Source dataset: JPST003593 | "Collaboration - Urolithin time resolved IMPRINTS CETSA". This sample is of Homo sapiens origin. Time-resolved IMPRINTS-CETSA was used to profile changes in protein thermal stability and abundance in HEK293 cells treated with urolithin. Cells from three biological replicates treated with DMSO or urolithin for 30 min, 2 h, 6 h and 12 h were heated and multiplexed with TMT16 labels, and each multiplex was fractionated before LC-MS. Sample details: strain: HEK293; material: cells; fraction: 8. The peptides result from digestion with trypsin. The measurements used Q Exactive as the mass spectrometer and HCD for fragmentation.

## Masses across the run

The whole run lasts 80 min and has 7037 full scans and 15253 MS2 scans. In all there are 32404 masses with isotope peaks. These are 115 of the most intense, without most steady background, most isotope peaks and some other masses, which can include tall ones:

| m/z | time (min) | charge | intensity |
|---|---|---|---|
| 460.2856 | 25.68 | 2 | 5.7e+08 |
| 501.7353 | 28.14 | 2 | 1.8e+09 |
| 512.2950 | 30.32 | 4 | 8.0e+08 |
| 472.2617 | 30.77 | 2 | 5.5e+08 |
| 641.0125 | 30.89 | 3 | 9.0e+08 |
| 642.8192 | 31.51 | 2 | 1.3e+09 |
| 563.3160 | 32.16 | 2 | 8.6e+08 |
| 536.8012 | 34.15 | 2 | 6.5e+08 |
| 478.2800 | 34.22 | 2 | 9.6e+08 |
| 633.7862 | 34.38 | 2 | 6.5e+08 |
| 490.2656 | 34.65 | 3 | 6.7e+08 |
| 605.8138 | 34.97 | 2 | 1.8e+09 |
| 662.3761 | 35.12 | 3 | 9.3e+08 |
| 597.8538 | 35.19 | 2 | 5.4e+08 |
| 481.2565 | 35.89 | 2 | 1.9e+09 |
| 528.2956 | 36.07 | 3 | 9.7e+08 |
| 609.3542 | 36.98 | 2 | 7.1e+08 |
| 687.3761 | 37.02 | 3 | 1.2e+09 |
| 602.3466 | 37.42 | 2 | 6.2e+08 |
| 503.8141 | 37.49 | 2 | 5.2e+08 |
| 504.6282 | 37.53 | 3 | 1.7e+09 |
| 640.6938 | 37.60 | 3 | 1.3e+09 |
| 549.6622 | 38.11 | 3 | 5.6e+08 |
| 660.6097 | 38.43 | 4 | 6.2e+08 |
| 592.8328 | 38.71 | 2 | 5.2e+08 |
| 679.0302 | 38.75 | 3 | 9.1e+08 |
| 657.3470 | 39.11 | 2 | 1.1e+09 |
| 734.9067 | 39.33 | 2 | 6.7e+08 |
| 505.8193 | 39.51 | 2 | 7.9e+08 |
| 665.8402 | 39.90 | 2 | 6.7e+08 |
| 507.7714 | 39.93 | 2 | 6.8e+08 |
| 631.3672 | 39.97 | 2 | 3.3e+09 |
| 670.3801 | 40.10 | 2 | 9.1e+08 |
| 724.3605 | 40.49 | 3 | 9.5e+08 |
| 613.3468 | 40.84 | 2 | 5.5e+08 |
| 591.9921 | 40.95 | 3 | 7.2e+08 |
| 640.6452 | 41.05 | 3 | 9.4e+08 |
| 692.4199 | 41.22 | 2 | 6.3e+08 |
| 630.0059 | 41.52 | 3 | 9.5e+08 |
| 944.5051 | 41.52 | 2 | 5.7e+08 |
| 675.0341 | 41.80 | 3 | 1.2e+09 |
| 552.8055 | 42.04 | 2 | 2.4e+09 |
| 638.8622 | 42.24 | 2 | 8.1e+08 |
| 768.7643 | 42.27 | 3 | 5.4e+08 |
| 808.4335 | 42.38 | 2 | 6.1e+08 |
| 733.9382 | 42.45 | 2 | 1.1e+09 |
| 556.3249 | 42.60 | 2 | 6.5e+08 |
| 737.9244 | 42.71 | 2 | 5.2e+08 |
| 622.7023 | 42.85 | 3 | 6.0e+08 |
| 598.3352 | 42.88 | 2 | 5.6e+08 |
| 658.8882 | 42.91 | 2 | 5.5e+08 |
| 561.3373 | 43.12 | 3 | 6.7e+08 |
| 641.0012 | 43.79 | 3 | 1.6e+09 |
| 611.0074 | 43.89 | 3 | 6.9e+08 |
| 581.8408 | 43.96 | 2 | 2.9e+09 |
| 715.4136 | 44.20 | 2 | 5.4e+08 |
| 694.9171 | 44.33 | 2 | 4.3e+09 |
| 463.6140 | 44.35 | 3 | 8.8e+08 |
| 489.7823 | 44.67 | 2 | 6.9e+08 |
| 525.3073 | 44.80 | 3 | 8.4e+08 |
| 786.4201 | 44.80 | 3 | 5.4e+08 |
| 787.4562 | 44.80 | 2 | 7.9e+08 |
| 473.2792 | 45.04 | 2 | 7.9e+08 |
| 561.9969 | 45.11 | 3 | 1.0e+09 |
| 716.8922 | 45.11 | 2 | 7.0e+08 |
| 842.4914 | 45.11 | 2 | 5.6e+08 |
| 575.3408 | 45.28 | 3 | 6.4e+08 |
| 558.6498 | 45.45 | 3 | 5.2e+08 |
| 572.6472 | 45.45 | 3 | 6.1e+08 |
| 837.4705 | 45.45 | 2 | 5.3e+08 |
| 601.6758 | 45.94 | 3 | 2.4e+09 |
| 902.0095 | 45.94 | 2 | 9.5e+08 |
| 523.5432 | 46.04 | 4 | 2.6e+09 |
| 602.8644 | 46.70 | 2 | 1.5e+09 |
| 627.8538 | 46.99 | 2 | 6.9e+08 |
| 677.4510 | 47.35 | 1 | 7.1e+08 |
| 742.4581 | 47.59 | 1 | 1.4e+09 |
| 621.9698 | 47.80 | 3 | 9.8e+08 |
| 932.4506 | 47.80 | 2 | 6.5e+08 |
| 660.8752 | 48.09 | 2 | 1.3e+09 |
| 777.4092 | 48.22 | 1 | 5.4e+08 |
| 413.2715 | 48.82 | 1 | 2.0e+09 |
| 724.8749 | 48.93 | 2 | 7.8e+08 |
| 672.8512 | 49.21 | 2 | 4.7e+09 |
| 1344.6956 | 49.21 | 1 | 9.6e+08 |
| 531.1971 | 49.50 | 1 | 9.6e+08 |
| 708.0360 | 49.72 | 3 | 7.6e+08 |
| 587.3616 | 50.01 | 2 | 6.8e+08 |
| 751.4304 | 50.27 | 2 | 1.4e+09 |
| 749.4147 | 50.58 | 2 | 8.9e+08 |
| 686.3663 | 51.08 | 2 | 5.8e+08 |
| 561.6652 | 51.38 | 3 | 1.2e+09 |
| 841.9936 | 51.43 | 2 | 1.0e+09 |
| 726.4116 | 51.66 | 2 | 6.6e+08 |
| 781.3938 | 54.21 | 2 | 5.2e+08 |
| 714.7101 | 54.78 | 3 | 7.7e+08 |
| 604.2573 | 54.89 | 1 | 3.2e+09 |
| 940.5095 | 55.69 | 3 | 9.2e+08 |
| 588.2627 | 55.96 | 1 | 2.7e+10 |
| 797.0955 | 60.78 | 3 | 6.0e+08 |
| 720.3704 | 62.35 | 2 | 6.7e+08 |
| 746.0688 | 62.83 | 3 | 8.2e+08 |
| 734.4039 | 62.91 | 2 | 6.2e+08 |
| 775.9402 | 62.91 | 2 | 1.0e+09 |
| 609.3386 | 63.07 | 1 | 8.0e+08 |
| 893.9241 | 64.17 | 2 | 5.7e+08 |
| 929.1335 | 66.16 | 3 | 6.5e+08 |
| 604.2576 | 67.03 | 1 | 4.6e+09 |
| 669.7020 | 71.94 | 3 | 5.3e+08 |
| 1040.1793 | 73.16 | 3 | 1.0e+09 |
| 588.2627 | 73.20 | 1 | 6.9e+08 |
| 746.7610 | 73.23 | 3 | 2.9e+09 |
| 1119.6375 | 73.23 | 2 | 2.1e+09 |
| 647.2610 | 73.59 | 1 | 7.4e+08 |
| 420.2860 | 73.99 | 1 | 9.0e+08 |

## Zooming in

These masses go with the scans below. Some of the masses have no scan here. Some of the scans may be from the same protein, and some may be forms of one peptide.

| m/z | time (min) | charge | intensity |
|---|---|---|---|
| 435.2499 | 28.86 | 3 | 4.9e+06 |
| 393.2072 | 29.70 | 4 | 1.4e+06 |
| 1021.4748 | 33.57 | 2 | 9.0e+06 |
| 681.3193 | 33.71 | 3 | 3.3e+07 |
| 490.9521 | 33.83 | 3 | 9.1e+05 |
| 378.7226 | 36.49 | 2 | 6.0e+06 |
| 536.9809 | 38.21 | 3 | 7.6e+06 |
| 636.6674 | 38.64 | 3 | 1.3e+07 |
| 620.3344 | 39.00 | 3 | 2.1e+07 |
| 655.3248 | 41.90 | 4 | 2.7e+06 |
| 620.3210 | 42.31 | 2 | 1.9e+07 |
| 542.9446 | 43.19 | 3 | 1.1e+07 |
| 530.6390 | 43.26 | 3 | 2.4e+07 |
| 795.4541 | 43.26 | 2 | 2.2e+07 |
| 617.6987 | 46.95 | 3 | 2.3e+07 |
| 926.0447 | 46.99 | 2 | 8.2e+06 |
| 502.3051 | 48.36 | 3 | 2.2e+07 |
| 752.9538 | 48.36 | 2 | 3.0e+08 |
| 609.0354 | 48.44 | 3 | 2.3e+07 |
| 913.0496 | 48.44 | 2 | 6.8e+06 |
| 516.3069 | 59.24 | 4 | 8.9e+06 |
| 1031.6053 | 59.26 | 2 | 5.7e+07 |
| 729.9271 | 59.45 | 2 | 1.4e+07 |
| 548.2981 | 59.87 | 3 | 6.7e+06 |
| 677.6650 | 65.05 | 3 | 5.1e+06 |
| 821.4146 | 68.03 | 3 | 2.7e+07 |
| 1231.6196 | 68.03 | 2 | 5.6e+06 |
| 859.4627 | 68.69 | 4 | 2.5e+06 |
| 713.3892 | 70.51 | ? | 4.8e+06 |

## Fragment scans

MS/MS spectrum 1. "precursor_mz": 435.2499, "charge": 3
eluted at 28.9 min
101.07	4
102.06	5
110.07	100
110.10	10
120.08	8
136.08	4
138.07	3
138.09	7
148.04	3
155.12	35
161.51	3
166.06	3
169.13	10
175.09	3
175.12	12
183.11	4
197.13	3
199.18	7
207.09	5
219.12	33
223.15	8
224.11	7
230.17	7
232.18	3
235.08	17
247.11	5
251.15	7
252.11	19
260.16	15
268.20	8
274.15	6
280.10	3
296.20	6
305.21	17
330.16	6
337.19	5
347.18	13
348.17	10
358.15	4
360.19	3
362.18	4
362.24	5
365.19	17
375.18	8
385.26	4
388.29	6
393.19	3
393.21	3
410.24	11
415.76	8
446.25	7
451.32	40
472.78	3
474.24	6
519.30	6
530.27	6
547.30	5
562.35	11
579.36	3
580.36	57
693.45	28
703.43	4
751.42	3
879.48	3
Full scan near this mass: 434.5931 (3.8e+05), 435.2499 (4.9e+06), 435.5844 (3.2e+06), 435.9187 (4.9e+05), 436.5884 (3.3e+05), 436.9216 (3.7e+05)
Fragment matches: y1 at 451.32 | y2 at 580.36 | y3 at 693.45 | y4^2+ at 415.76 | y5^2+ at 472.78 | b2 at 247.11 | b3 at 360.19 | y2-H2O at 562.35 | b2-CH4SO at 183.11 | b3-CH4SO at 296.20 | b4-CH4SO at 410.24 | b5-CH4SO at 547.30 | a2 at 219.12 | int. HL-CO at 223.15 | int. NH-CO at 224.11 | int. HL at 251.15 | int. NH at 252.11 | int. INH at 365.19 | imm(E) at 102.06 | imm(H) at 110.07 | intact tag at 305.21
Rank 1: M[Oxidation]VINHLEK[TMTpro] [firm, 99%]

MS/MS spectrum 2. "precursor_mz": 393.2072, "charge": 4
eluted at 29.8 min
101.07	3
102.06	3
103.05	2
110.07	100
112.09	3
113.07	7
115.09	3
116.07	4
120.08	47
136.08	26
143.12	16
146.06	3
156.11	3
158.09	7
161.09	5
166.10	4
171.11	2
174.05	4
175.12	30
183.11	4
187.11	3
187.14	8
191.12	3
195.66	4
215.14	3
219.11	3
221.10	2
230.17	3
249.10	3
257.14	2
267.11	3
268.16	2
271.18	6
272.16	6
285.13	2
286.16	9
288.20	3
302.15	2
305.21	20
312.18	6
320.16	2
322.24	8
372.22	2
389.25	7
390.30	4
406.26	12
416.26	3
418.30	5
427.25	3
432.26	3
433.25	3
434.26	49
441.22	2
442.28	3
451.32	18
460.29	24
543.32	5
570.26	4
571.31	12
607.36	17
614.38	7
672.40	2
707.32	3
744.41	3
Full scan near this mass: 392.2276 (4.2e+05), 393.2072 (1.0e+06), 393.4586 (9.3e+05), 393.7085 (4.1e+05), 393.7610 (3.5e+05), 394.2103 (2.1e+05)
Fragment matches: no ion series assigned
Rank 1: not identified

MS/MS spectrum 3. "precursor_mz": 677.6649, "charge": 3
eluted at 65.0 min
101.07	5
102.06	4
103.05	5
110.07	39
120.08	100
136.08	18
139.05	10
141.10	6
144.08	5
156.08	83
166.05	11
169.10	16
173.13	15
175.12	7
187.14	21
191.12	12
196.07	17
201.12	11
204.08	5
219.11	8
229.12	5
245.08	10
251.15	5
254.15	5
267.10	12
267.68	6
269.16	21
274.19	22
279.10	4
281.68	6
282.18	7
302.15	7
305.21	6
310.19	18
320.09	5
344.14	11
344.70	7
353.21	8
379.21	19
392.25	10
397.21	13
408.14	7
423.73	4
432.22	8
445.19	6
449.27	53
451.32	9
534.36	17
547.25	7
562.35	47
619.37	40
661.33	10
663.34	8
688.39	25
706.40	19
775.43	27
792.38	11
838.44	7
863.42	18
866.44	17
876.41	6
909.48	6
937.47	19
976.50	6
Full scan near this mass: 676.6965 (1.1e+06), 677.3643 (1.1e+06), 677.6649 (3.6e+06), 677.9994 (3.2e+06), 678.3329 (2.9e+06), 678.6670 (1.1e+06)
Fragment matches: y1 at 156.08 | y2 at 269.16 | y3 at 432.22 | y4 at 547.25 | y7 at 876.41 | b1 at 392.25 | b2 at 449.27 | b3 at 562.35 | b4 at 619.37 | b5 at 706.40 | b6 at 866.44 | b7 at 937.47 | y2-H2O at 251.15 | b5-H2O at 688.39 | a3 at 534.36 | a6 at 838.44 | a7 at 909.48 | int. TV-CO at 173.13 | int. AF-CO at 191.12 | int. TV at 201.12 | int. AF at 219.11 | int. VE at 229.12 | int. ED at 245.08 | int. DY at 279.10 | int. VED at 344.14 | int. EDY at 408.14 | int. TVED at 445.19 | imm(E) at 102.06 | imm(H) at 110.07 | imm(F) at 120.08 | imm(Y) at 136.08 | intact tag at 305.21
Rank 1: [TMTpro]-SGIGSC[Carbamidomethyl]AFATVEDYLH [firm, 99%]

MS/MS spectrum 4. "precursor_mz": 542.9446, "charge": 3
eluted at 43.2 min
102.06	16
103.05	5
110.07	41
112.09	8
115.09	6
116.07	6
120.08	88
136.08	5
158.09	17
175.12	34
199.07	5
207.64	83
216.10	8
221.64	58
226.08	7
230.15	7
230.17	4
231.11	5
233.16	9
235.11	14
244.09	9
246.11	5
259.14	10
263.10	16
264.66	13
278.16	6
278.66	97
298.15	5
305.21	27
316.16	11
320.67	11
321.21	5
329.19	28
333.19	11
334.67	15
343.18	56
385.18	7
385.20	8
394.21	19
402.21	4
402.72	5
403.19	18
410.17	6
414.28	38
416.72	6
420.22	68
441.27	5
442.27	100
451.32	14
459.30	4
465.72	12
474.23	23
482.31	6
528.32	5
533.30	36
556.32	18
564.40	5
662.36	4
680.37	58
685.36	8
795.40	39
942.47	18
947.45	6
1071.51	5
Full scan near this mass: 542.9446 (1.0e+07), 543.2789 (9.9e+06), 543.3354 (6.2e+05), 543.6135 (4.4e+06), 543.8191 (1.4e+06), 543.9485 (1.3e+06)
Fragment matches: y1 at 175.12 | y3 at 333.19 | y4 at 420.22 | y5 at 533.30 | y6 at 680.37 | y7 at 795.40 | y8 at 942.47 | y9 at 1071.51 | b1 at 442.27 | b1^2+ at 221.64 | b2 at 556.32 | b2^2+ at 278.66 | b3 at 685.36 | b3^2+ at 343.18 | b4^2+ at 416.72 | b5 at 947.45 | b5^2+ at 474.23 | y1-NH3 at 158.09 | y2-NH3 at 259.14 | y3-NH3 at 316.16 | y4-H2O at 402.21 | y4-NH3 at 403.19 | y6-H2O at 662.36 | b3-NH3^2+ at 334.67 | b5-NH3^2+ at 465.72 | a1 at 414.28 | a2 at 528.32 | int. NE-CO at 216.10 | int. NE-H2O at 226.08 | int. FD-CO at 235.11 | int. NE at 244.09 | int. SGT at 246.11 | int. FD at 263.10 | int. FDF at 410.17 | imm(E) at 102.06 | imm(H) at 110.07 | imm(R-NH3) at 112.09 | imm(F) at 120.08 | intact tag at 305.21
Rank 1: [TMTpro]-HNEFDFISGTR [firm, 99%]

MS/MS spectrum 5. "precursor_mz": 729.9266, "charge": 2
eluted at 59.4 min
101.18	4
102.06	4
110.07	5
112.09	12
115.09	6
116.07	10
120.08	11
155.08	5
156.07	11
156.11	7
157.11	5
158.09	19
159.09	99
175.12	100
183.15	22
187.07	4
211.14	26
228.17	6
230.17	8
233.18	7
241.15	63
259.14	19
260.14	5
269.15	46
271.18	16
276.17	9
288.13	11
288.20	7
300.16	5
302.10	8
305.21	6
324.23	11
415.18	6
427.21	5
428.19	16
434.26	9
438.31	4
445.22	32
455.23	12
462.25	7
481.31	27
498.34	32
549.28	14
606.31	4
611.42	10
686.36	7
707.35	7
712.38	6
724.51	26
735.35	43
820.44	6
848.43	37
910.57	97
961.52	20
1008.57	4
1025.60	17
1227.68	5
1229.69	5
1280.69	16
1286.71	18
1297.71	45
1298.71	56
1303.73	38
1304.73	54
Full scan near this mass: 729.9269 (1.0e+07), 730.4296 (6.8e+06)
Fragment matches: y1 at 175.12 | y2 at 288.20 | y4 at 498.34 | y5 at 611.42 | y6 at 724.51 | y8 at 910.57 | y9 at 1025.60 | b1 at 434.26 | b2 at 549.28 | b3 at 606.31 | b4 at 735.35 | b5 at 848.43 | b6 at 961.52 | y1-H2O at 157.11 | y1-NH3 at 158.09 | y2-NH3 at 271.18 | y4-NH3 at 481.31 | y9-NH3 at 1008.57 | a4 at 707.35 | a5 at 820.44 | int. GEL at 300.16 | int. N[Deamidated]GE at 302.10 | int. LLP at 324.23 | int. N[Deamidated]GEL at 415.18 | imm(E) at 102.06 | imm(R-NH3) at 112.09 | intact tag at 305.21
Rank 1: [TMTpro]-EN[Deamidated]GELLPILR [firm, 99%]

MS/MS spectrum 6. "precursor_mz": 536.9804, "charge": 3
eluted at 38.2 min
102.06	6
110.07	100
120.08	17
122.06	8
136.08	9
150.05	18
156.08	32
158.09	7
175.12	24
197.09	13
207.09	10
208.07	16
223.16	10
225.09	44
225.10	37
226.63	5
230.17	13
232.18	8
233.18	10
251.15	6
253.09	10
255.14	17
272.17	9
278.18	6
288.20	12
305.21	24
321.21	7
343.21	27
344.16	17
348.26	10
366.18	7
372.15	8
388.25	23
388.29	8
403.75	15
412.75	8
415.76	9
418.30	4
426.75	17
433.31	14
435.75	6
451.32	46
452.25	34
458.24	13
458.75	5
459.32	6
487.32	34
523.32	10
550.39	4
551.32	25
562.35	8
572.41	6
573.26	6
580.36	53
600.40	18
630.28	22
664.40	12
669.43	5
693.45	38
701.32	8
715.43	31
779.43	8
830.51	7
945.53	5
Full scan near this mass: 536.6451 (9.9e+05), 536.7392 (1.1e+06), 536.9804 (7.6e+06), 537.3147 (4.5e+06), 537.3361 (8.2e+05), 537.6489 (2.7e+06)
Relative to scan 1, the neutral mass is about 305.19 Da heavier. Recurring here: scan 1's y1, y2, y3 and y4^2+.
Fragment matches: y1 at 451.32 | y2 at 580.36 | y3 at 693.45 | y4 at 830.51 | y4^2+ at 415.76 | y5 at 945.53 | b1 at 452.25 | b2 at 551.32 | b3 at 664.40 | b4 at 779.43 | b5^2+ at 458.75 | y1-H2O at 433.31 | y2-H2O at 562.35 | b2-CH4SO at 487.32 | b3-CH4SO at 600.40 | b4-CH4SO at 715.43 | a2 at 523.32 | int. IN[Deamidated]H at 366.18 | imm(E) at 102.06 | imm(H) at 110.07 | intact tag at 305.21
Rank 1: [TMTpro]-M[Oxidation]VIN[Deamidated]HLEK[TMTpro] [firm, 99%]

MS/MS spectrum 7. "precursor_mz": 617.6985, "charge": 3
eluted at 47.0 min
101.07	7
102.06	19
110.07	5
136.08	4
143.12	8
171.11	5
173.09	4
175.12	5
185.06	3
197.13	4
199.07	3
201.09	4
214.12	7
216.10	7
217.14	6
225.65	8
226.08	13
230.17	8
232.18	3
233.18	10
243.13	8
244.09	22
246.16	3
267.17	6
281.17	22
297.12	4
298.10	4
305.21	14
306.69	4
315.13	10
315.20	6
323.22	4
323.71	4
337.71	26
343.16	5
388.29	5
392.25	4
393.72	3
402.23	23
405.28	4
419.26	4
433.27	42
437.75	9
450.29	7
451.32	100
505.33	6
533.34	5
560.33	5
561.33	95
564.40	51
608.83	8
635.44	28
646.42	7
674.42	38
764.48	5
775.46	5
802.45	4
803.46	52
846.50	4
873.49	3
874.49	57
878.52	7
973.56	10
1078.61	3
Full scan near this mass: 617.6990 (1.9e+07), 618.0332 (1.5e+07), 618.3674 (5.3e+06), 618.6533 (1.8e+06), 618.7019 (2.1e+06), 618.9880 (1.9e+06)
Fragment matches: y1 at 451.32 | y2 at 564.40 | y3 at 635.44 | y4 at 764.48 | y5 at 878.52 | b1 at 433.27 | b2 at 561.33 | b3 at 674.42 | b4 at 803.46 | b5 at 874.49 | b6 at 973.56 | a1 at 405.28 | a2 at 533.34 | a3 at 646.42 | a4 at 775.46 | a5 at 846.50 | int. AV-CO at 143.12 | int. AV at 171.11 | int. EA-CO at 173.09 | int. EA at 201.09 | int. VN at 214.12 | int. NE-CO at 216.10 | int. NE-H2O at 226.08 | int. LE at 243.13 | int. NE at 244.09 | int. NEA-H2O at 297.12 | int. NEA at 315.13 | int. VNE at 343.16 | imm(Q) at 101.07 | imm(E) at 102.06 | intact tag at 305.21
Rank 1: [TMTpro]-QQLEAVNEAIK[TMTpro] [firm, 99%]

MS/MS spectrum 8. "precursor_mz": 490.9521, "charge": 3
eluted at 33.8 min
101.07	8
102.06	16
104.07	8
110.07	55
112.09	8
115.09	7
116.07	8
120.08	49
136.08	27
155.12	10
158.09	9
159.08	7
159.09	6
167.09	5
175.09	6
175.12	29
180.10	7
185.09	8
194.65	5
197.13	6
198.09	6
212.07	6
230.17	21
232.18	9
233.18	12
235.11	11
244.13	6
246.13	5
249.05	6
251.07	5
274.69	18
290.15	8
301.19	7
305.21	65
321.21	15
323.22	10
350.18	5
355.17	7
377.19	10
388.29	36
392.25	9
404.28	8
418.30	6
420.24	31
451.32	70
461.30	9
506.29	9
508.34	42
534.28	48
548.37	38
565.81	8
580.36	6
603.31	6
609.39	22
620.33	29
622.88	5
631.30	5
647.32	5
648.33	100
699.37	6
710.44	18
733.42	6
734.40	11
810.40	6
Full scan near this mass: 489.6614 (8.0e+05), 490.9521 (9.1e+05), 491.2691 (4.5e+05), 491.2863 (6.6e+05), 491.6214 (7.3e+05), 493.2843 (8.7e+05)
Fragment matches: y1 at 451.32 | y2 at 508.34 | y3 at 609.39 | y4 at 710.44 | b1 at 420.24 | b2 at 534.28 | b3 at 648.33 | b3-NH3 at 631.30 | a1 at 392.25 | a2 at 506.29 | a3 at 620.33 | intact tag at 305.21
Rank 1: [TMTpro]-DNNITTGK[TMTpro] [tentative, 60%] / [TMTpro]-DNNLTTGK[TMTpro] [tentative, 40%]

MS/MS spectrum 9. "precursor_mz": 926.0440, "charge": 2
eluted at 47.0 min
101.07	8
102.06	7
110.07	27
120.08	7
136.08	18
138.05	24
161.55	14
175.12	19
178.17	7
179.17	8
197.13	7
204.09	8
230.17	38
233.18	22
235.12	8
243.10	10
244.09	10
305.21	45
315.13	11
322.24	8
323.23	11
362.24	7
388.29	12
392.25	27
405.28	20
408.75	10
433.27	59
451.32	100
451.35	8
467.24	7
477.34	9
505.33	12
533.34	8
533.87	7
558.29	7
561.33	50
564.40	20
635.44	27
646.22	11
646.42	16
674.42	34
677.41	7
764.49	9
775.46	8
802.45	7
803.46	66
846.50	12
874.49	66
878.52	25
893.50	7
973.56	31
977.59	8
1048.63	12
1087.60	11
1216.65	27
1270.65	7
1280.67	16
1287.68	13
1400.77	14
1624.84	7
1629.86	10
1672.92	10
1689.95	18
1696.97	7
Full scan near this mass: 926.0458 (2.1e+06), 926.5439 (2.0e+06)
The same neutral mass as scan 7, at another charge and at about the same time. Recurring here: that scan's b4, b5, b6, y1, y2, y3, y4 and y5.
Fragment matches: y1 at 451.32 | y2 at 564.40 | y3 at 635.44 | y4 at 764.49 | y5 at 878.52 | y6 at 977.59 | y7 at 1048.63 | b1 at 433.27 | b2 at 561.33 | b3 at 674.42 | b4 at 803.46 | b5 at 874.49 | b6 at 973.56 | b7 at 1087.60 | b8 at 1216.65 | b9 at 1287.68 | b10 at 1400.77 | b9-NH3 at 1270.65 | a1 at 405.28 | a2 at 533.34 | a3 at 646.42 | a4 at 775.46 | a5 at 846.50 | int. NE at 244.09 | int. NEA at 315.13 | imm(Q) at 101.07 | imm(E) at 102.06 | intact tag at 305.21
Rank 1: [TMTpro]-QQLEAVNEAIK[TMTpro] [firm, 99%]

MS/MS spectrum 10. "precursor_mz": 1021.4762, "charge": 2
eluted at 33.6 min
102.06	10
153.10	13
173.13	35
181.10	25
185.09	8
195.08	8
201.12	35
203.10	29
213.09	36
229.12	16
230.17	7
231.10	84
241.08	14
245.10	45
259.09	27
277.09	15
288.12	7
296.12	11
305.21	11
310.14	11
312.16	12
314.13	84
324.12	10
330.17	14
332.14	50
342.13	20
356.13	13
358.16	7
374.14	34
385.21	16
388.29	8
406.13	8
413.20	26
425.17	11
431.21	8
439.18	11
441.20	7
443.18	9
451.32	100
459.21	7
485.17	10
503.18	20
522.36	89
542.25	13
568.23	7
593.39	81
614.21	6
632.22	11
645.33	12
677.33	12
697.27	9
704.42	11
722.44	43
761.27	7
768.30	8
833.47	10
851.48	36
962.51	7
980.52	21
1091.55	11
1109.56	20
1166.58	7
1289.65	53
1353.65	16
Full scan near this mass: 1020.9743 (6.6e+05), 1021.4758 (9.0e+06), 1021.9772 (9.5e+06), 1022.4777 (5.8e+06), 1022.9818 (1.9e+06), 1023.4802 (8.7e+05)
Fragment matches: y1 at 451.32 | y2 at 522.36 | y3 at 593.39 | y4 at 722.44 | y5 at 851.48 | y6 at 980.52 | y7 at 1109.56 | y9 at 1353.65 | y9^2+ at 677.33 | b2 at 231.10 | b3 at 332.14 | b4 at 431.21 | y4-H2O at 704.42 | y5-H2O at 833.47 | y6-H2O at 962.51 | y7-H2O at 1091.55 | y9-CH4SO at 1289.65 | y9-CH4SO^2+ at 645.33 | b2-H2O at 213.09 | b3-H2O at 314.13 | b4-H2O at 413.20 | b5-H2O at 542.25 | a2 at 203.10 | int. TV-CO at 173.13 | int. TV at 201.12 | int. VE at 229.12 | int. EE-H2O at 241.08 | int. PM[Oxidation] at 245.10 | int. EE at 259.09 | int. M[Oxidation]E at 277.09 | int. ETV-H2O at 312.16 | int. ETV at 330.17 | int. EPM[Oxidation]-H2O at 356.13 | int. VEE at 358.16 | int. EPM[Oxidation] at 374.14 | int. M[Oxidation]EE at 406.13 | int. ETVE at 459.21 | int. EEPM[Oxidation] at 503.18 | int. PM[Oxidation]EEE at 632.22 | int. PM[Oxidation]EEEE at 761.27 | imm(E) at 102.06 | intact tag at 305.21
Rank 1: TETVEEPM[Oxidation]EEEEAAK[TMTpro] [firm, 99%]

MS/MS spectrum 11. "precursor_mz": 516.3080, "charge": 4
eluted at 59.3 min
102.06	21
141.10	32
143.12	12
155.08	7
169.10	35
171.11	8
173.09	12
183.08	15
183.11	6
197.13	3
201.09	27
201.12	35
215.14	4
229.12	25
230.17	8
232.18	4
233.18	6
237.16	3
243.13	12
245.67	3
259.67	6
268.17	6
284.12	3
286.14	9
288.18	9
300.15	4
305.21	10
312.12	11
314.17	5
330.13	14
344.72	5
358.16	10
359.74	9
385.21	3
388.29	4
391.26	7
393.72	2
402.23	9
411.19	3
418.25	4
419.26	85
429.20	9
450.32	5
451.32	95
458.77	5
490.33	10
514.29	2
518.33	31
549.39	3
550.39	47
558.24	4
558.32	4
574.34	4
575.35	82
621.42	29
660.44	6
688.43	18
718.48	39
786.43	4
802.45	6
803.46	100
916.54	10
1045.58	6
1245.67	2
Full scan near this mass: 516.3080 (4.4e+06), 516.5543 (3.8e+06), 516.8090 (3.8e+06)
Fragment matches: y1 at 451.32 | y2 at 550.39 | y3 at 621.42 | y4 at 718.48 | y4^2+ at 359.74 | b1 at 419.26 | b2 at 518.33 | b3 at 575.35 | b4 at 688.43 | b5 at 803.46 | b6 at 916.54 | b7 at 1045.58 | b9 at 1245.67 | b3-NH3 at 558.32 | b5-NH3 at 786.43 | a1 at 391.26 | a2 at 490.33 | a4 at 660.44 | int. PA-CO at 141.10 | int. GL-CO at 143.12 | int. PA at 169.10 | int. GL at 171.11 | int. EA-CO at 173.09 | int. EA-H2O at 183.08 | int. VP at 197.13 | int. EA at 201.09 | int. LD-CO at 201.12 | int. IE-CO at 215.14 | int. LD at 229.12 | int. IE at 243.13 | int. VPA at 268.17 | int. GLD at 286.14 | int. AEV at 300.15 | int. EAE-H2O at 312.12 | int. IEA at 314.17 | int. EAE at 330.13 | int. DIE at 358.16 | int. VGLD at 385.21 | int. DIEA at 429.20 | imm(E) at 102.06 | intact tag at 305.21
Rank 1: [TMTpro]-NVGLDIEAEVPAVK[TMTpro] [firm, 99%]

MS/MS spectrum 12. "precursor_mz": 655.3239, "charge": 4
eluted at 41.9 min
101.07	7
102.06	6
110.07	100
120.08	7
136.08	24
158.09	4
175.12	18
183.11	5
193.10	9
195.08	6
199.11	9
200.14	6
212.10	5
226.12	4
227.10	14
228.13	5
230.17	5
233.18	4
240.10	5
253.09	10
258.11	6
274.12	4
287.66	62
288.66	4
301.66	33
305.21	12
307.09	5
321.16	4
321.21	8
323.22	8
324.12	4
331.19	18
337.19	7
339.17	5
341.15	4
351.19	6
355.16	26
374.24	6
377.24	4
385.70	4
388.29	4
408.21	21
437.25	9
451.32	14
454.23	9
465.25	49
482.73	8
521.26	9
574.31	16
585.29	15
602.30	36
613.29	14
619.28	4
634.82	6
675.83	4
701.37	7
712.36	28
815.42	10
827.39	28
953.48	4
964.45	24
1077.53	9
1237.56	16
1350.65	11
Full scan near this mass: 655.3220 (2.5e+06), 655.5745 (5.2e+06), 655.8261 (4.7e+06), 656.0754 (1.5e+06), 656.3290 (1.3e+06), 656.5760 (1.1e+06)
Fragment matches: y1 at 175.12 | y5 at 613.29 | y6 at 712.36 | y7 at 827.39 | y8 at 964.45 | y8^2+ at 482.73 | y9 at 1077.53 | y10 at 1237.56 | y10^2+ at 619.28 | y11 at 1350.65 | y11^2+ at 675.83 | b1 at 465.25 | b2 at 602.30 | b2^2+ at 301.66 | b3 at 701.37 | b3^2+ at 351.19 | b4 at 815.42 | b4^2+ at 408.21 | b6^2+ at 521.26 | b7^2+ at 585.29 | b8^2+ at 634.82 | y1-NH3 at 158.09 | y2-NH3 at 321.16 | a1 at 437.25 | a2 at 574.31 | int. PE-CO at 199.11 | int. QV-CO at 200.14 | int. NP at 212.10 | int. PE at 227.10 | int. QV at 228.13 | int. EQ-H2O at 240.10 | int. HD at 253.09 | int. EQ at 258.11 | int. IC[Carbamidomethyl] at 274.12 | int. NPE at 341.15 | int. PEQ at 355.16 | int. PEQV at 454.23 | imm(Q) at 101.07 | imm(E) at 102.06 | imm(H) at 110.07 | imm(Y) at 136.08 | intact tag at 305.21
Rank 1: [TMTpro]-C[Carbamidomethyl]HVNPEQVIC[Carbamidomethyl]IHDVSSTYR [firm, 99%]

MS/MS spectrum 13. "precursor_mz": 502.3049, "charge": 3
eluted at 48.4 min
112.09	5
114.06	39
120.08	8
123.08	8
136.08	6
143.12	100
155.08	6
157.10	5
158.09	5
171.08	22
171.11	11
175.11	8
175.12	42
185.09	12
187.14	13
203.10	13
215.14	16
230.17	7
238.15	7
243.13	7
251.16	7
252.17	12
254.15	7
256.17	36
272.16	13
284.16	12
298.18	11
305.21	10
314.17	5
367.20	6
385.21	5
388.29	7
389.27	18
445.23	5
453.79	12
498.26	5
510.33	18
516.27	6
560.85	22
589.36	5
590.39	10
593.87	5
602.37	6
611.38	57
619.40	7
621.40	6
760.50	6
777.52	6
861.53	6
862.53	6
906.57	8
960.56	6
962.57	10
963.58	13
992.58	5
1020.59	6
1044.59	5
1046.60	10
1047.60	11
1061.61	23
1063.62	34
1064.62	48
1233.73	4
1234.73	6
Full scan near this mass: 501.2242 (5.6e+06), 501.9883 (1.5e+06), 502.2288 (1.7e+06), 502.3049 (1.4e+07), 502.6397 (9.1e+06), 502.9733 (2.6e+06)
Fragment matches: y1 at 175.12 | y4 at 777.52 | y4^2+ at 389.27 | y5 at 906.57 | y5^2+ at 453.79 | y6^2+ at 510.33 | y7^2+ at 560.85 | y8^2+ at 611.38 | b1 at 114.06 | b2 at 171.08 | b3 at 284.16 | b4 at 385.21 | y1-NH3 at 158.09 | y2-NH3 at 590.39 | y4-NH3 at 760.50 | y8-H2O^2+ at 602.37 | b4-H2O at 367.20 | a3 at 256.17 | int. GIT-H2O at 254.15 | int. GIT at 272.16 | int. IEA at 314.17 | int. TTIE at 445.23 | imm(R-NH3) at 112.09 | intact tag at 305.21
Rank 1: [Acetyl]-AGITTIEAVK[TMTpro]R [firm, 99%]

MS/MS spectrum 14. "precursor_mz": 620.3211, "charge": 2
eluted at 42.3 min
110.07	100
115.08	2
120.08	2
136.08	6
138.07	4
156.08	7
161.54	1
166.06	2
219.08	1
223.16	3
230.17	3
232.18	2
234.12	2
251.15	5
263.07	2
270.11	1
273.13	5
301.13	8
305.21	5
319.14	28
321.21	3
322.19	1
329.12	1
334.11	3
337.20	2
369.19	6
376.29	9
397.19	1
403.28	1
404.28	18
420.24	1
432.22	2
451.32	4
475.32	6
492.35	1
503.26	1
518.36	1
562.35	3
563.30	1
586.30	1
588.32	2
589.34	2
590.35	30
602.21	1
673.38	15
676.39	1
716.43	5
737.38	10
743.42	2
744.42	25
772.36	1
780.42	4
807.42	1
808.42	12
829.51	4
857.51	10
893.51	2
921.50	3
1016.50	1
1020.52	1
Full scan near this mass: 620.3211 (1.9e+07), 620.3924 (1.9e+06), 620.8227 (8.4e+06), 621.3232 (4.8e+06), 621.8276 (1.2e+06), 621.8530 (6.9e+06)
Fragment matches: y2 at 319.14 | y3 at 432.22 | y4 at 503.26 | b1 at 404.28 | b2 at 475.32 | b3 at 590.35 | b4 at 737.38 | b5 at 808.42 | b6 at 921.50 | y2-H2O at 301.13 | y5-CH4SO at 586.30 | y7-CH4SO at 772.36 | b4-CH4SO at 673.38 | b5-CH4SO at 744.42 | b6-CH4SO at 857.51 | a1 at 376.29 | a3 at 562.35 | a5 at 780.42 | a6 at 893.51 | p-CH4SO^2+ at 588.32 | int. M[Oxidation]A at 219.08 | int. LH-CO at 223.16 | int. LH at 251.15 | int. DM[Oxidation] at 263.07 | int. ALH at 322.19 | int. ADM[Oxidation] at 334.11 | imm(H) at 110.07 | imm(Y) at 136.08 | intact tag at 305.21
Rank 1: [TMTpro]-VADM[Oxidation]ALHY [firm, 99%]

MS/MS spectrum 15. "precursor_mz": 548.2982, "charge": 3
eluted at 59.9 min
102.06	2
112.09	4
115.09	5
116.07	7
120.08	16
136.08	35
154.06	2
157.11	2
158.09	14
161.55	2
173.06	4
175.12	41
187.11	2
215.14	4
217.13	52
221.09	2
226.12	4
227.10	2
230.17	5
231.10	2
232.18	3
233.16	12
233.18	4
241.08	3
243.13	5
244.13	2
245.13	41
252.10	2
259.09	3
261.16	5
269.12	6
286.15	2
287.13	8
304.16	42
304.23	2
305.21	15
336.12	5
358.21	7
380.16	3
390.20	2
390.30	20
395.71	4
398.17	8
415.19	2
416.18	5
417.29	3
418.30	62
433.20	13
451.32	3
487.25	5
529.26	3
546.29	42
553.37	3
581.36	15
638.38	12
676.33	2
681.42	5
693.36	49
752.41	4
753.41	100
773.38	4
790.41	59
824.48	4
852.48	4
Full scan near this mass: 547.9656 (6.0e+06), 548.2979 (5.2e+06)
Fragment matches: y1 at 175.12 | y2 at 304.16 | y3 at 433.20 | y4 at 546.29 | y5 at 693.36 | y6 at 790.41 | y6^2+ at 395.71 | b1 at 418.30 | b2 at 581.36 | b3 at 638.38 | b4 at 753.41 | b5 at 852.48 | y1-H2O at 157.11 | y1-NH3 at 158.09 | y2-H2O at 286.15 | y2-NH3 at 287.13 | y3-H2O at 415.19 | y3-NH3 at 416.18 | y4-NH3 at 529.26 | y5-NH3 at 676.33 | y6-NH3 at 773.38 | a1 at 390.30 | a2 at 553.37 | a5 at 824.48 | int. GD at 173.06 | int. IE-CO at 215.14 | int. PF-CO at 217.13 | int. YG at 221.09 | int. EE-CO at 231.10 | int. FI-CO at 233.16 | int. EE-H2O at 241.08 | int. IE at 243.13 | int. PF at 245.13 | int. EE at 259.09 | int. FI at 261.16 | int. YGD at 336.12 | int. PFI at 358.21 | int. FIE at 390.20 | int. PFIE at 487.25 | imm(E) at 102.06 | imm(R-NH3) at 112.09 | imm(F) at 120.08 | imm(Y) at 136.08 | intact tag at 305.21
Rank 1: [TMTpro]-LYGDVPFIEER at M+1 [firm, 99%]

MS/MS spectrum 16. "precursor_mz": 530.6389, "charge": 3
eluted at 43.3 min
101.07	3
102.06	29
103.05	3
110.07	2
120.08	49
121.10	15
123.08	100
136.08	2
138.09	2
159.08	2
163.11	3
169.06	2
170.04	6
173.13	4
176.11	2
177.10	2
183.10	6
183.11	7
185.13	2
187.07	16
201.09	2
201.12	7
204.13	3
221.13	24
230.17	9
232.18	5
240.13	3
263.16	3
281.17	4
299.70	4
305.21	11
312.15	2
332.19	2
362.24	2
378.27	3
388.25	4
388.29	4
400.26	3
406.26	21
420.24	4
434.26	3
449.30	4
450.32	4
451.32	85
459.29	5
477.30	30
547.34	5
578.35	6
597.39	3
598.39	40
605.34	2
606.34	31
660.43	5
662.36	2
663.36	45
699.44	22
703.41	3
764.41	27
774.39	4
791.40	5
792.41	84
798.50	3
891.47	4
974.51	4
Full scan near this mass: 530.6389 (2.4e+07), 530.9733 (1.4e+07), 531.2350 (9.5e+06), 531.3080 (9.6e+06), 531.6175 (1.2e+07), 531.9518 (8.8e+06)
Fragment matches: y1 at 451.32 | y2 at 598.39 | y2^2+ at 299.70 | y3 at 699.44 | y4 at 798.50 | b1 at 406.26 | b2 at 477.30 | b3 at 606.34 | b4 at 663.36 | b5 at 792.41 | b6 at 891.47 | b2-H2O at 459.29 | b5-H2O at 774.39 | b7-H2O at 974.51 | a1 at 378.27 | a2 at 449.30 | a3 at 578.35 | a5 at 764.41 | int. EG-CO at 159.08 | int. EG-H2O at 169.06 | int. VT-CO at 173.13 | int. VT-H2O at 183.11 | int. EG at 187.07 | int. AE at 201.09 | int. VT at 201.12 | imm(E) at 102.06 | imm(F) at 120.08 | intact tag at 305.21
Rank 1: [TMTpro]-TAEGEVTFK[TMTpro] [firm, 99%]

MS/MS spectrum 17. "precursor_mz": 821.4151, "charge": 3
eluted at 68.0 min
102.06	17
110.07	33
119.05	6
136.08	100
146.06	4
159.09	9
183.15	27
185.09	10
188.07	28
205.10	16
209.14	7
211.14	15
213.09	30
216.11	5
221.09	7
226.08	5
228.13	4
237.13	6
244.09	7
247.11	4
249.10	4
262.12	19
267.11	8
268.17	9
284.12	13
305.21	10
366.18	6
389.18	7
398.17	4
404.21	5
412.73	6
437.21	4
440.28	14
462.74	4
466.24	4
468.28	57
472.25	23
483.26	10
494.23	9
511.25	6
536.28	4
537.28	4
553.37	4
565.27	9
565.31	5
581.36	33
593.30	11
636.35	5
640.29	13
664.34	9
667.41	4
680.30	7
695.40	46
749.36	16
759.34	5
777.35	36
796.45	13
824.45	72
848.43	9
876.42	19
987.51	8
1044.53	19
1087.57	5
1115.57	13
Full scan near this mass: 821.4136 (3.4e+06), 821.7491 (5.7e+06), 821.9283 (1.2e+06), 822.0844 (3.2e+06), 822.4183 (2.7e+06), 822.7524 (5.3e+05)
Fragment matches: y1 at 205.10 | y2 at 262.12 | y4 at 472.25 | b1 at 468.28 | b2 at 581.36 | b3 at 695.40 | b4 at 824.45 | b5 at 987.51 | b6 at 1044.53 | b7 at 1115.57 | a1 at 440.28 | a2 at 553.37 | a3 at 667.41 | a4 at 796.45 | a7 at 1087.57 | int. PL-CO at 183.15 | int. PD-CO at 185.09 | int. HV-CO at 209.14 | int. PL at 211.14 | int. PD at 213.09 | int. YG at 221.09 | int. NE-H2O at 226.08 | int. LN at 228.13 | int. HV at 237.13 | int. NE at 244.09 | int. EH-H2O at 249.10 | int. EH at 267.11 | int. PLG at 268.17 | int. APD at 284.12 | int. EHV at 366.18 | int. YGAP at 389.18 | int. PDAGG at 398.17 | int. GLEH at 437.21 | int. PDAGGL at 511.25 | imm(E) at 102.06 | imm(H) at 110.07 | imm(Y) at 136.08 | imm(W) at 159.09 | intact tag at 305.21
Rank 1: [TMTpro]-YLNEYGAPDAGGLEHVPLGW [firm, 99%]

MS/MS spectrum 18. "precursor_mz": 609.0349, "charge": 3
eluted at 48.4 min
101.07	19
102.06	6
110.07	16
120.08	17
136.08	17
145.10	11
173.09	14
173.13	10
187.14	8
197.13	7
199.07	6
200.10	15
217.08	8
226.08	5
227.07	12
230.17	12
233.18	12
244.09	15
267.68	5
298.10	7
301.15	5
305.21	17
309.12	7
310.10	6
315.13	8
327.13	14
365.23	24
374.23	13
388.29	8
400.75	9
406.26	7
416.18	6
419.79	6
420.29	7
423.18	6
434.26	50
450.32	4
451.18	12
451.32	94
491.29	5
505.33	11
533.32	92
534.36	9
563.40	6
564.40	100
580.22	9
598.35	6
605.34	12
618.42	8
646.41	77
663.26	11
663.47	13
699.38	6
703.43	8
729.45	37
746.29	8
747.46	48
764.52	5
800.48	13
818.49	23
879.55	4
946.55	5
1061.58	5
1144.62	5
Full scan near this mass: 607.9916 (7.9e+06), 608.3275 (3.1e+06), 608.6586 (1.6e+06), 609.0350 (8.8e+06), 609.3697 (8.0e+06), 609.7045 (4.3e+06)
Fragment matches: y1 at 451.32 | y2 at 564.40 | y3 at 663.47 | y4 at 764.52 | y5 at 879.55 | b1 at 434.26 | b2 at 533.32 | b3 at 646.41 | b4 at 747.46 | b5 at 818.49 | b6 at 946.55 | b7 at 1061.58 | b4-H2O at 729.45 | b5-H2O at 800.48 | b8-H2O at 1144.62 | a1 at 406.26 | a2 at 505.33 | a3 at 618.42 | int. TA-CO at 145.10 | int. TA at 173.09 | int. DT-H2O at 199.07 | int. AQ at 200.10 | int. DT at 217.08 | int. QD at 244.09 | int. TAQ at 301.15 | int. AQD at 315.13 | int. TAQD at 416.18 | imm(Q) at 101.07 | imm(E) at 102.06 | intact tag at 305.21
Rank 1: [TMTpro]-EVITAQDTVIK[TMTpro] [firm, 99%]

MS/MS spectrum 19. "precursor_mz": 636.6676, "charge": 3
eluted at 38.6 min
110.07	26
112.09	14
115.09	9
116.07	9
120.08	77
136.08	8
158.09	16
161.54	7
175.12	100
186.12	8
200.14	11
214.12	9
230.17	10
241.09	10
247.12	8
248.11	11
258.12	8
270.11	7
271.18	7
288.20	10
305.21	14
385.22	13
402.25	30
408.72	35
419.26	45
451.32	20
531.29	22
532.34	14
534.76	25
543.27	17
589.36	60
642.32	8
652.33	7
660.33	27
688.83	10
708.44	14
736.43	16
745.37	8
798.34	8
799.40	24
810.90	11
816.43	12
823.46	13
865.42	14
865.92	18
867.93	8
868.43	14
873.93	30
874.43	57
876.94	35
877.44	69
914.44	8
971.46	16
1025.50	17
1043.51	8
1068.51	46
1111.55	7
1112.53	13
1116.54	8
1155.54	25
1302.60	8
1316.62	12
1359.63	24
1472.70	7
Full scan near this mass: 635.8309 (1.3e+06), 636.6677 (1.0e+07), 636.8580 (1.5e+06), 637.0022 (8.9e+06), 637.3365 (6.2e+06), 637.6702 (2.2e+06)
Fragment matches: y1 at 175.12 | y2 at 288.20 | y3 at 402.25 | y4 at 531.29 | y5 at 660.33 | y6 at 816.43 | y6^2+ at 408.72 | y9^2+ at 543.27 | y12^2+ at 688.83 | y13^2+ at 745.37 | b1 at 419.26 | b2 at 532.34 | b3 at 589.36 | b4 at 736.43 | b5 at 823.46 | b12^2+ at 810.90 | y1-NH3 at 158.09 | y2-NH3 at 271.18 | y3-NH3 at 385.22 | y5-H2O at 642.32 | y6-NH3 at 799.40 | y7-NH3 at 914.44 | y8-NH3 at 971.46 | y9-NH3 at 1068.51 | y9-NH3^2+ at 534.76 | y10-NH3 at 1155.54 | y11-NH3 at 1302.60 | y12-NH3 at 1359.63 | a4 at 708.44 | int. PGD at 270.11 | imm(R-NH3) at 112.09 | imm(F) at 120.08 | intact tag at 305.21
Rank 1: [TMTpro]-NLGFSPGDREENIR [firm, 99%]

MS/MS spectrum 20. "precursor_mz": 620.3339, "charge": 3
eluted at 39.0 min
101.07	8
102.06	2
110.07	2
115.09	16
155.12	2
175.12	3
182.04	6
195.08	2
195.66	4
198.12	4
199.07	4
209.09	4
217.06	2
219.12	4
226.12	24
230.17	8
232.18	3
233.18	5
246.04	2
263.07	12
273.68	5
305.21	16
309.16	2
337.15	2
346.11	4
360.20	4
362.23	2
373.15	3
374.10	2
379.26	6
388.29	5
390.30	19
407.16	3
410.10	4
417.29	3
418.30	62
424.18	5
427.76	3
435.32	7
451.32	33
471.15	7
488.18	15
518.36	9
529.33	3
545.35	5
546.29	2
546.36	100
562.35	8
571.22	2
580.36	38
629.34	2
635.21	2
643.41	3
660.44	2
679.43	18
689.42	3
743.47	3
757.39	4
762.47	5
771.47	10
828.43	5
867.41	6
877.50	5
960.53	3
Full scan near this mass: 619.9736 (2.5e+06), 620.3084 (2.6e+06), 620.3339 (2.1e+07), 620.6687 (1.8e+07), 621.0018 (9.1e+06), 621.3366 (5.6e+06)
Fragment matches: y1 at 451.32 | y2 at 580.36 | y3 at 679.43 | b1 at 418.30 | b2 at 546.36 | b3 at 643.41 | b4 at 771.47 | y2-H2O at 562.35 | y4-CH4SO at 762.47 | y5-CH4SO at 877.50 | b2-NH3 at 529.33 | a1 at 390.30 | a2 at 518.36 | a4 at 743.47 | int. QP-CO at 198.12 | int. QP at 226.12 | int. M[Oxidation]D at 263.07 | int. PQM[Oxidation] at 373.15 | int. M[Oxidation]DM[Oxidation] at 410.10 | int. PQM[Oxidation]D at 488.18 | int. PQM[Oxidation]DM[Oxidation] at 635.21 | imm(Q) at 101.07 | imm(E) at 102.06 | intact tag at 305.21
Rank 1: [TMTpro]-IQPQM[Oxidation]DM[Oxidation]VEK[TMTpro] [firm, 99%]

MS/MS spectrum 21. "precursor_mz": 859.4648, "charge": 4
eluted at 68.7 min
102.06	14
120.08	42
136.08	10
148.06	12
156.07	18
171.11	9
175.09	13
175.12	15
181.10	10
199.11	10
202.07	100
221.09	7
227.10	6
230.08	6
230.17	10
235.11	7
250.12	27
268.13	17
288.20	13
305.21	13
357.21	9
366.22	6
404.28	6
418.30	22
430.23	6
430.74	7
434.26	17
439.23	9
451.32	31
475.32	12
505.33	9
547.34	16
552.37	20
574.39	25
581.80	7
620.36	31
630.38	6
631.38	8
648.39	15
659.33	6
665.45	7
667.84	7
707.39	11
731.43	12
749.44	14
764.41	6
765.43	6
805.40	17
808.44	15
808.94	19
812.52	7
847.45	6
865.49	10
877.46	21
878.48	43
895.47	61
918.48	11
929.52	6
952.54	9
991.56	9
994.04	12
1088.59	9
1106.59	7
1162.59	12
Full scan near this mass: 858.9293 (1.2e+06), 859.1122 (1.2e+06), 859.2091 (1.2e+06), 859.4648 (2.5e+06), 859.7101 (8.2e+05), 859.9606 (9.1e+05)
Fragment matches: y1 at 175.12 | y2 at 288.20 | y5 at 631.38 | y7 at 847.45 | y10^2+ at 765.43 | y11^2+ at 808.94 | y12^2+ at 865.49 | y13^2+ at 929.52 | y14^2+ at 994.04 | b1 at 434.26 | b2 at 547.34 | b3 at 648.39 | b4 at 749.44 | b5 at 878.48 | b6 at 991.56 | b7 at 1106.59 | b3-H2O at 630.38 | b4-H2O at 731.43 | imm(E) at 102.06 | imm(Y) at 136.08 | intact tag at 305.21
Rank 1: [TMTpro]-ELTTEIDNNIEQISSYK[TMTpro]SEITELR at M+1 [firm, 98%]

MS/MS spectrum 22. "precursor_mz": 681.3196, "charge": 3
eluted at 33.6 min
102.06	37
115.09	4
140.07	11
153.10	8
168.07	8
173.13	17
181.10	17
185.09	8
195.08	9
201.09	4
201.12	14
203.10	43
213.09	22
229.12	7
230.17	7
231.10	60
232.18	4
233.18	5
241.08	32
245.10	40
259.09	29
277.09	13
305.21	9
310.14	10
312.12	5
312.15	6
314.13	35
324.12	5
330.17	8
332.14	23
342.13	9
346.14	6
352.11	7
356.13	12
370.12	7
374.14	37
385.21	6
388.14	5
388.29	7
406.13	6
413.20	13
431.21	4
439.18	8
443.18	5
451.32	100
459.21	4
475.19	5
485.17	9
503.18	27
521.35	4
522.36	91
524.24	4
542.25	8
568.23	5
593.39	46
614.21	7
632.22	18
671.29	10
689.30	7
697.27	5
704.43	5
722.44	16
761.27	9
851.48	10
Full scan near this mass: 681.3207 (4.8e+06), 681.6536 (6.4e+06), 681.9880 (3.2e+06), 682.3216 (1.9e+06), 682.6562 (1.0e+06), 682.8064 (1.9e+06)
Same neutral mass as scan 10, in a different charge state and at about the same time. The peaks in common include that scan's b2, b3, b4, y1, y2, y3, y4 and y5.
Fragment matches: y1 at 451.32 | y2 at 522.36 | y3 at 593.39 | y4 at 722.44 | y5 at 851.48 | b2 at 231.10 | b3 at 332.14 | b4 at 431.21 | b6 at 689.30 | y4-H2O at 704.43 | b2-H2O at 213.09 | b3-H2O at 314.13 | b4-H2O at 413.20 | b5-H2O at 542.25 | b6-H2O at 671.29 | a2 at 203.10 | int. TV-CO at 173.13 | int. EA at 201.09 | int. TV at 201.12 | int. VE at 229.12 | int. EE-H2O at 241.08 | int. PM[Oxidation] at 245.10 | int. EE at 259.09 | int. M[Oxidation]E at 277.09 | int. ETV-H2O at 312.15 | int. ETV at 330.17 | int. EPM[Oxidation]-H2O at 356.13 | int. EEE-H2O at 370.12 | int. EPM[Oxidation] at 374.14 | int. EEE at 388.14 | int. M[Oxidation]EE at 406.13 | int. ETVE at 459.21 | int. EEPM[Oxidation] at 503.18 | int. PM[Oxidation]EEE at 632.22 | int. PM[Oxidation]EEEE at 761.27 | imm(E) at 102.06 | intact tag at 305.21
Rank 1: TETVEEPM[Oxidation]EEEEAAK[TMTpro] [firm, 99%]

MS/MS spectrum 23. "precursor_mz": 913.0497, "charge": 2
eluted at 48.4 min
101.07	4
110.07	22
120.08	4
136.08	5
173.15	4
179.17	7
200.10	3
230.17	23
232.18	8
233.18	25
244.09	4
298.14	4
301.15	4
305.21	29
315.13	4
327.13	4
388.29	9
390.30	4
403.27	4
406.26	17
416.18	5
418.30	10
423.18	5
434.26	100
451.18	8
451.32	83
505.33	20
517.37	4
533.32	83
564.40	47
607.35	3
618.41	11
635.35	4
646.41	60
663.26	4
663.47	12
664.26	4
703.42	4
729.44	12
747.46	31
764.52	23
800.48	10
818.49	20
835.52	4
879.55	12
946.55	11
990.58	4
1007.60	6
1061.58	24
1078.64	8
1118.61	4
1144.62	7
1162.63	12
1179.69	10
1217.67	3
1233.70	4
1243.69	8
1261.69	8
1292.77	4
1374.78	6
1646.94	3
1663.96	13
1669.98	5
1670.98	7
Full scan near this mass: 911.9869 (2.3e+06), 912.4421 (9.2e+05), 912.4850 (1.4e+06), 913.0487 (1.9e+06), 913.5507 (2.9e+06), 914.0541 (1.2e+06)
Same neutral mass as scan 18, at another charge and at about the same time. Recurring here: that scan's b5, b6, b7, y1, y2, y3, y4 and y5.
Fragment matches: y1 at 451.32 | y2 at 564.40 | y3 at 663.47 | y4 at 764.52 | y5 at 879.55 | y6 at 1007.60 | y7 at 1078.64 | y8 at 1179.69 | y9 at 1292.77 | b1 at 434.26 | b2 at 533.32 | b3 at 646.41 | b4 at 747.46 | b5 at 818.49 | b6 at 946.55 | b7 at 1061.58 | b8 at 1162.63 | b9 at 1261.69 | b10 at 1374.78 | y6-NH3 at 990.58 | b4-H2O at 729.44 | b5-H2O at 800.48 | b8-H2O at 1144.62 | b9-H2O at 1243.69 | a1 at 406.26 | a2 at 505.33 | a3 at 618.41 | a9 at 1233.70 | int. AQ at 200.10 | int. QD at 244.09 | int. TAQ at 301.15 | int. AQD at 315.13 | int. TAQD at 416.18 | imm(Q) at 101.07 | intact tag at 305.21
Rank 1: [TMTpro]-EVITAQDTVIK[TMTpro] [firm, 99%]

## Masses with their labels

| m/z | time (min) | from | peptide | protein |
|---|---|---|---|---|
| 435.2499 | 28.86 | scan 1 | M[Oxidation]VINHLEK[TMTpro] | CCT8 |
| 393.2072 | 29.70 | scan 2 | unlabelled | - |
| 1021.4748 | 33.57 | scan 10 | TETVEEPM[Oxidation]EEEEAAK[TMTpro] | HSP90B1 |
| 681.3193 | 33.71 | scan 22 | TETVEEPM[Oxidation]EEEEAAK[TMTpro] | HSP90B1 |
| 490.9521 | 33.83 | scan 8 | [TMTpro]-DNNITTGK[TMTpro] (I or L uncertain) | CTPS2 (or a close relative) |
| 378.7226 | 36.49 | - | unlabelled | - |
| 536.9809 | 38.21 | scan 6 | [TMTpro]-M[Oxidation]VIN[Deamidated]HLEK[TMTpro] | CCT8 |
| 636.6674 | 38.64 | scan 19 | [TMTpro]-NLGFSPGDREENIR | PAPSS2 |
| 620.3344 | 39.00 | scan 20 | [TMTpro]-IQPQM[Oxidation]DM[Oxidation]VEK[TMTpro] | FN3KRP |
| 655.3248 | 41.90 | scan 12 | [TMTpro]-C[Carbamidomethyl]HVNPEQVIC[Carbamidomethyl]IHDVSSTYR | CTPS2 |
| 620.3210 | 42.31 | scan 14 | [TMTpro]-VADM[Oxidation]ALHY | CCT8 |
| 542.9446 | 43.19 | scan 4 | [TMTpro]-HNEFDFISGTR | PAPSS2 |
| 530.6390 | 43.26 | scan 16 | [TMTpro]-TAEGEVTFK[TMTpro] | HSP90B1 (or a close relative) |
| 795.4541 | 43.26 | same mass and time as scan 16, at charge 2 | [TMTpro]-TAEGEVTFK[TMTpro] | HSP90B1 (or a close relative) |
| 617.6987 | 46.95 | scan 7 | [TMTpro]-QQLEAVNEAIK[TMTpro] | SMC2 |
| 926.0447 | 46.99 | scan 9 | [TMTpro]-QQLEAVNEAIK[TMTpro] | SMC2 |
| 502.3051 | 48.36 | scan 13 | [Acetyl]-AGITTIEAVK[TMTpro]R | TPM3 (or a close relative) |
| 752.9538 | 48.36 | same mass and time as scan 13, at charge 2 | [Acetyl]-AGITTIEAVK[TMTpro]R | TPM3 (or a close relative) |
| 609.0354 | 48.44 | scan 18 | [TMTpro]-EVITAQDTVIK[TMTpro] | SMC2 |
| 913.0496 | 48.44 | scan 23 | [TMTpro]-EVITAQDTVIK[TMTpro] | SMC2 |
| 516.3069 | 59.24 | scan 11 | [TMTpro]-NVGLDIEAEVPAVK[TMTpro] | CCT8 |
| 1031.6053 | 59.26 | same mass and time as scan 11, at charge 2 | [TMTpro]-NVGLDIEAEVPAVK[TMTpro] | CCT8 |
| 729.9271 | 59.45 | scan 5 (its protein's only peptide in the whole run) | [TMTpro]-EN[Deamidated]GELLPILR | GLRX3 (rests on one peptide) |
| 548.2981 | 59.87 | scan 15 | [TMTpro]-LYGDVPFIEER at M+1 | CTPS2 |
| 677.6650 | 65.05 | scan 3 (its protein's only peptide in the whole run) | [TMTpro]-SGIGSC[Carbamidomethyl]AFATVEDYLH | RANBP9 (rests on one peptide) |
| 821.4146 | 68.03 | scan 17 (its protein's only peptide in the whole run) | [TMTpro]-YLNEYGAPDAGGLEHVPLGW | GNS (rests on one peptide) |
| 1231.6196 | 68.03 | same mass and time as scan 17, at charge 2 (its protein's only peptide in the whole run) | [TMTpro]-YLNEYGAPDAGGLEHVPLGW | GNS (rests on one peptide) |
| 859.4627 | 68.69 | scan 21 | [TMTpro]-ELTTEIDNNIEQISSYK[TMTpro]SEITELR at M+1 | KRT10 (or a close relative), a contaminant |
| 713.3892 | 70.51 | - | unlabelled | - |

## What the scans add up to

- Scans 1, 6, 11 and 14: 3 peptides of T-complex protein 1 subunit theta (CCT8, P50990). These scans cover residues 55-62, 297-304 and 477-490 of its 548 residues.
- Scans 4 and 19: 2 peptides of Bifunctional 3'-phosphoadenosine 5'-phosphosulfate synthase 2 (PAPSS2, O95340). These scans cover residues 88-101 and 570-580 of its 614 residues.
- Scans 7, 9, 18 and 23: 2 peptides of Structural maintenance of chromosomes protein 2 (SMC2, O95347). These scans cover residues 838-848 and 880-890 of its 1197 residues.
- Scans 8, 12 and 15: 3 peptides of CTP synthase 2 (CTPS2, Q9NRF8). These scans cover residues 85-92, 234-252 and 467-477 of its 586 residues. 1 of the peptides could also come from a close relative.
- Scans 10, 16 and 22: 2 peptides of Endoplasmin (HSP90B1, P14625). These scans cover residues 286-300 and 376-384 of its 803 residues. 1 of the peptides could also come from a close relative.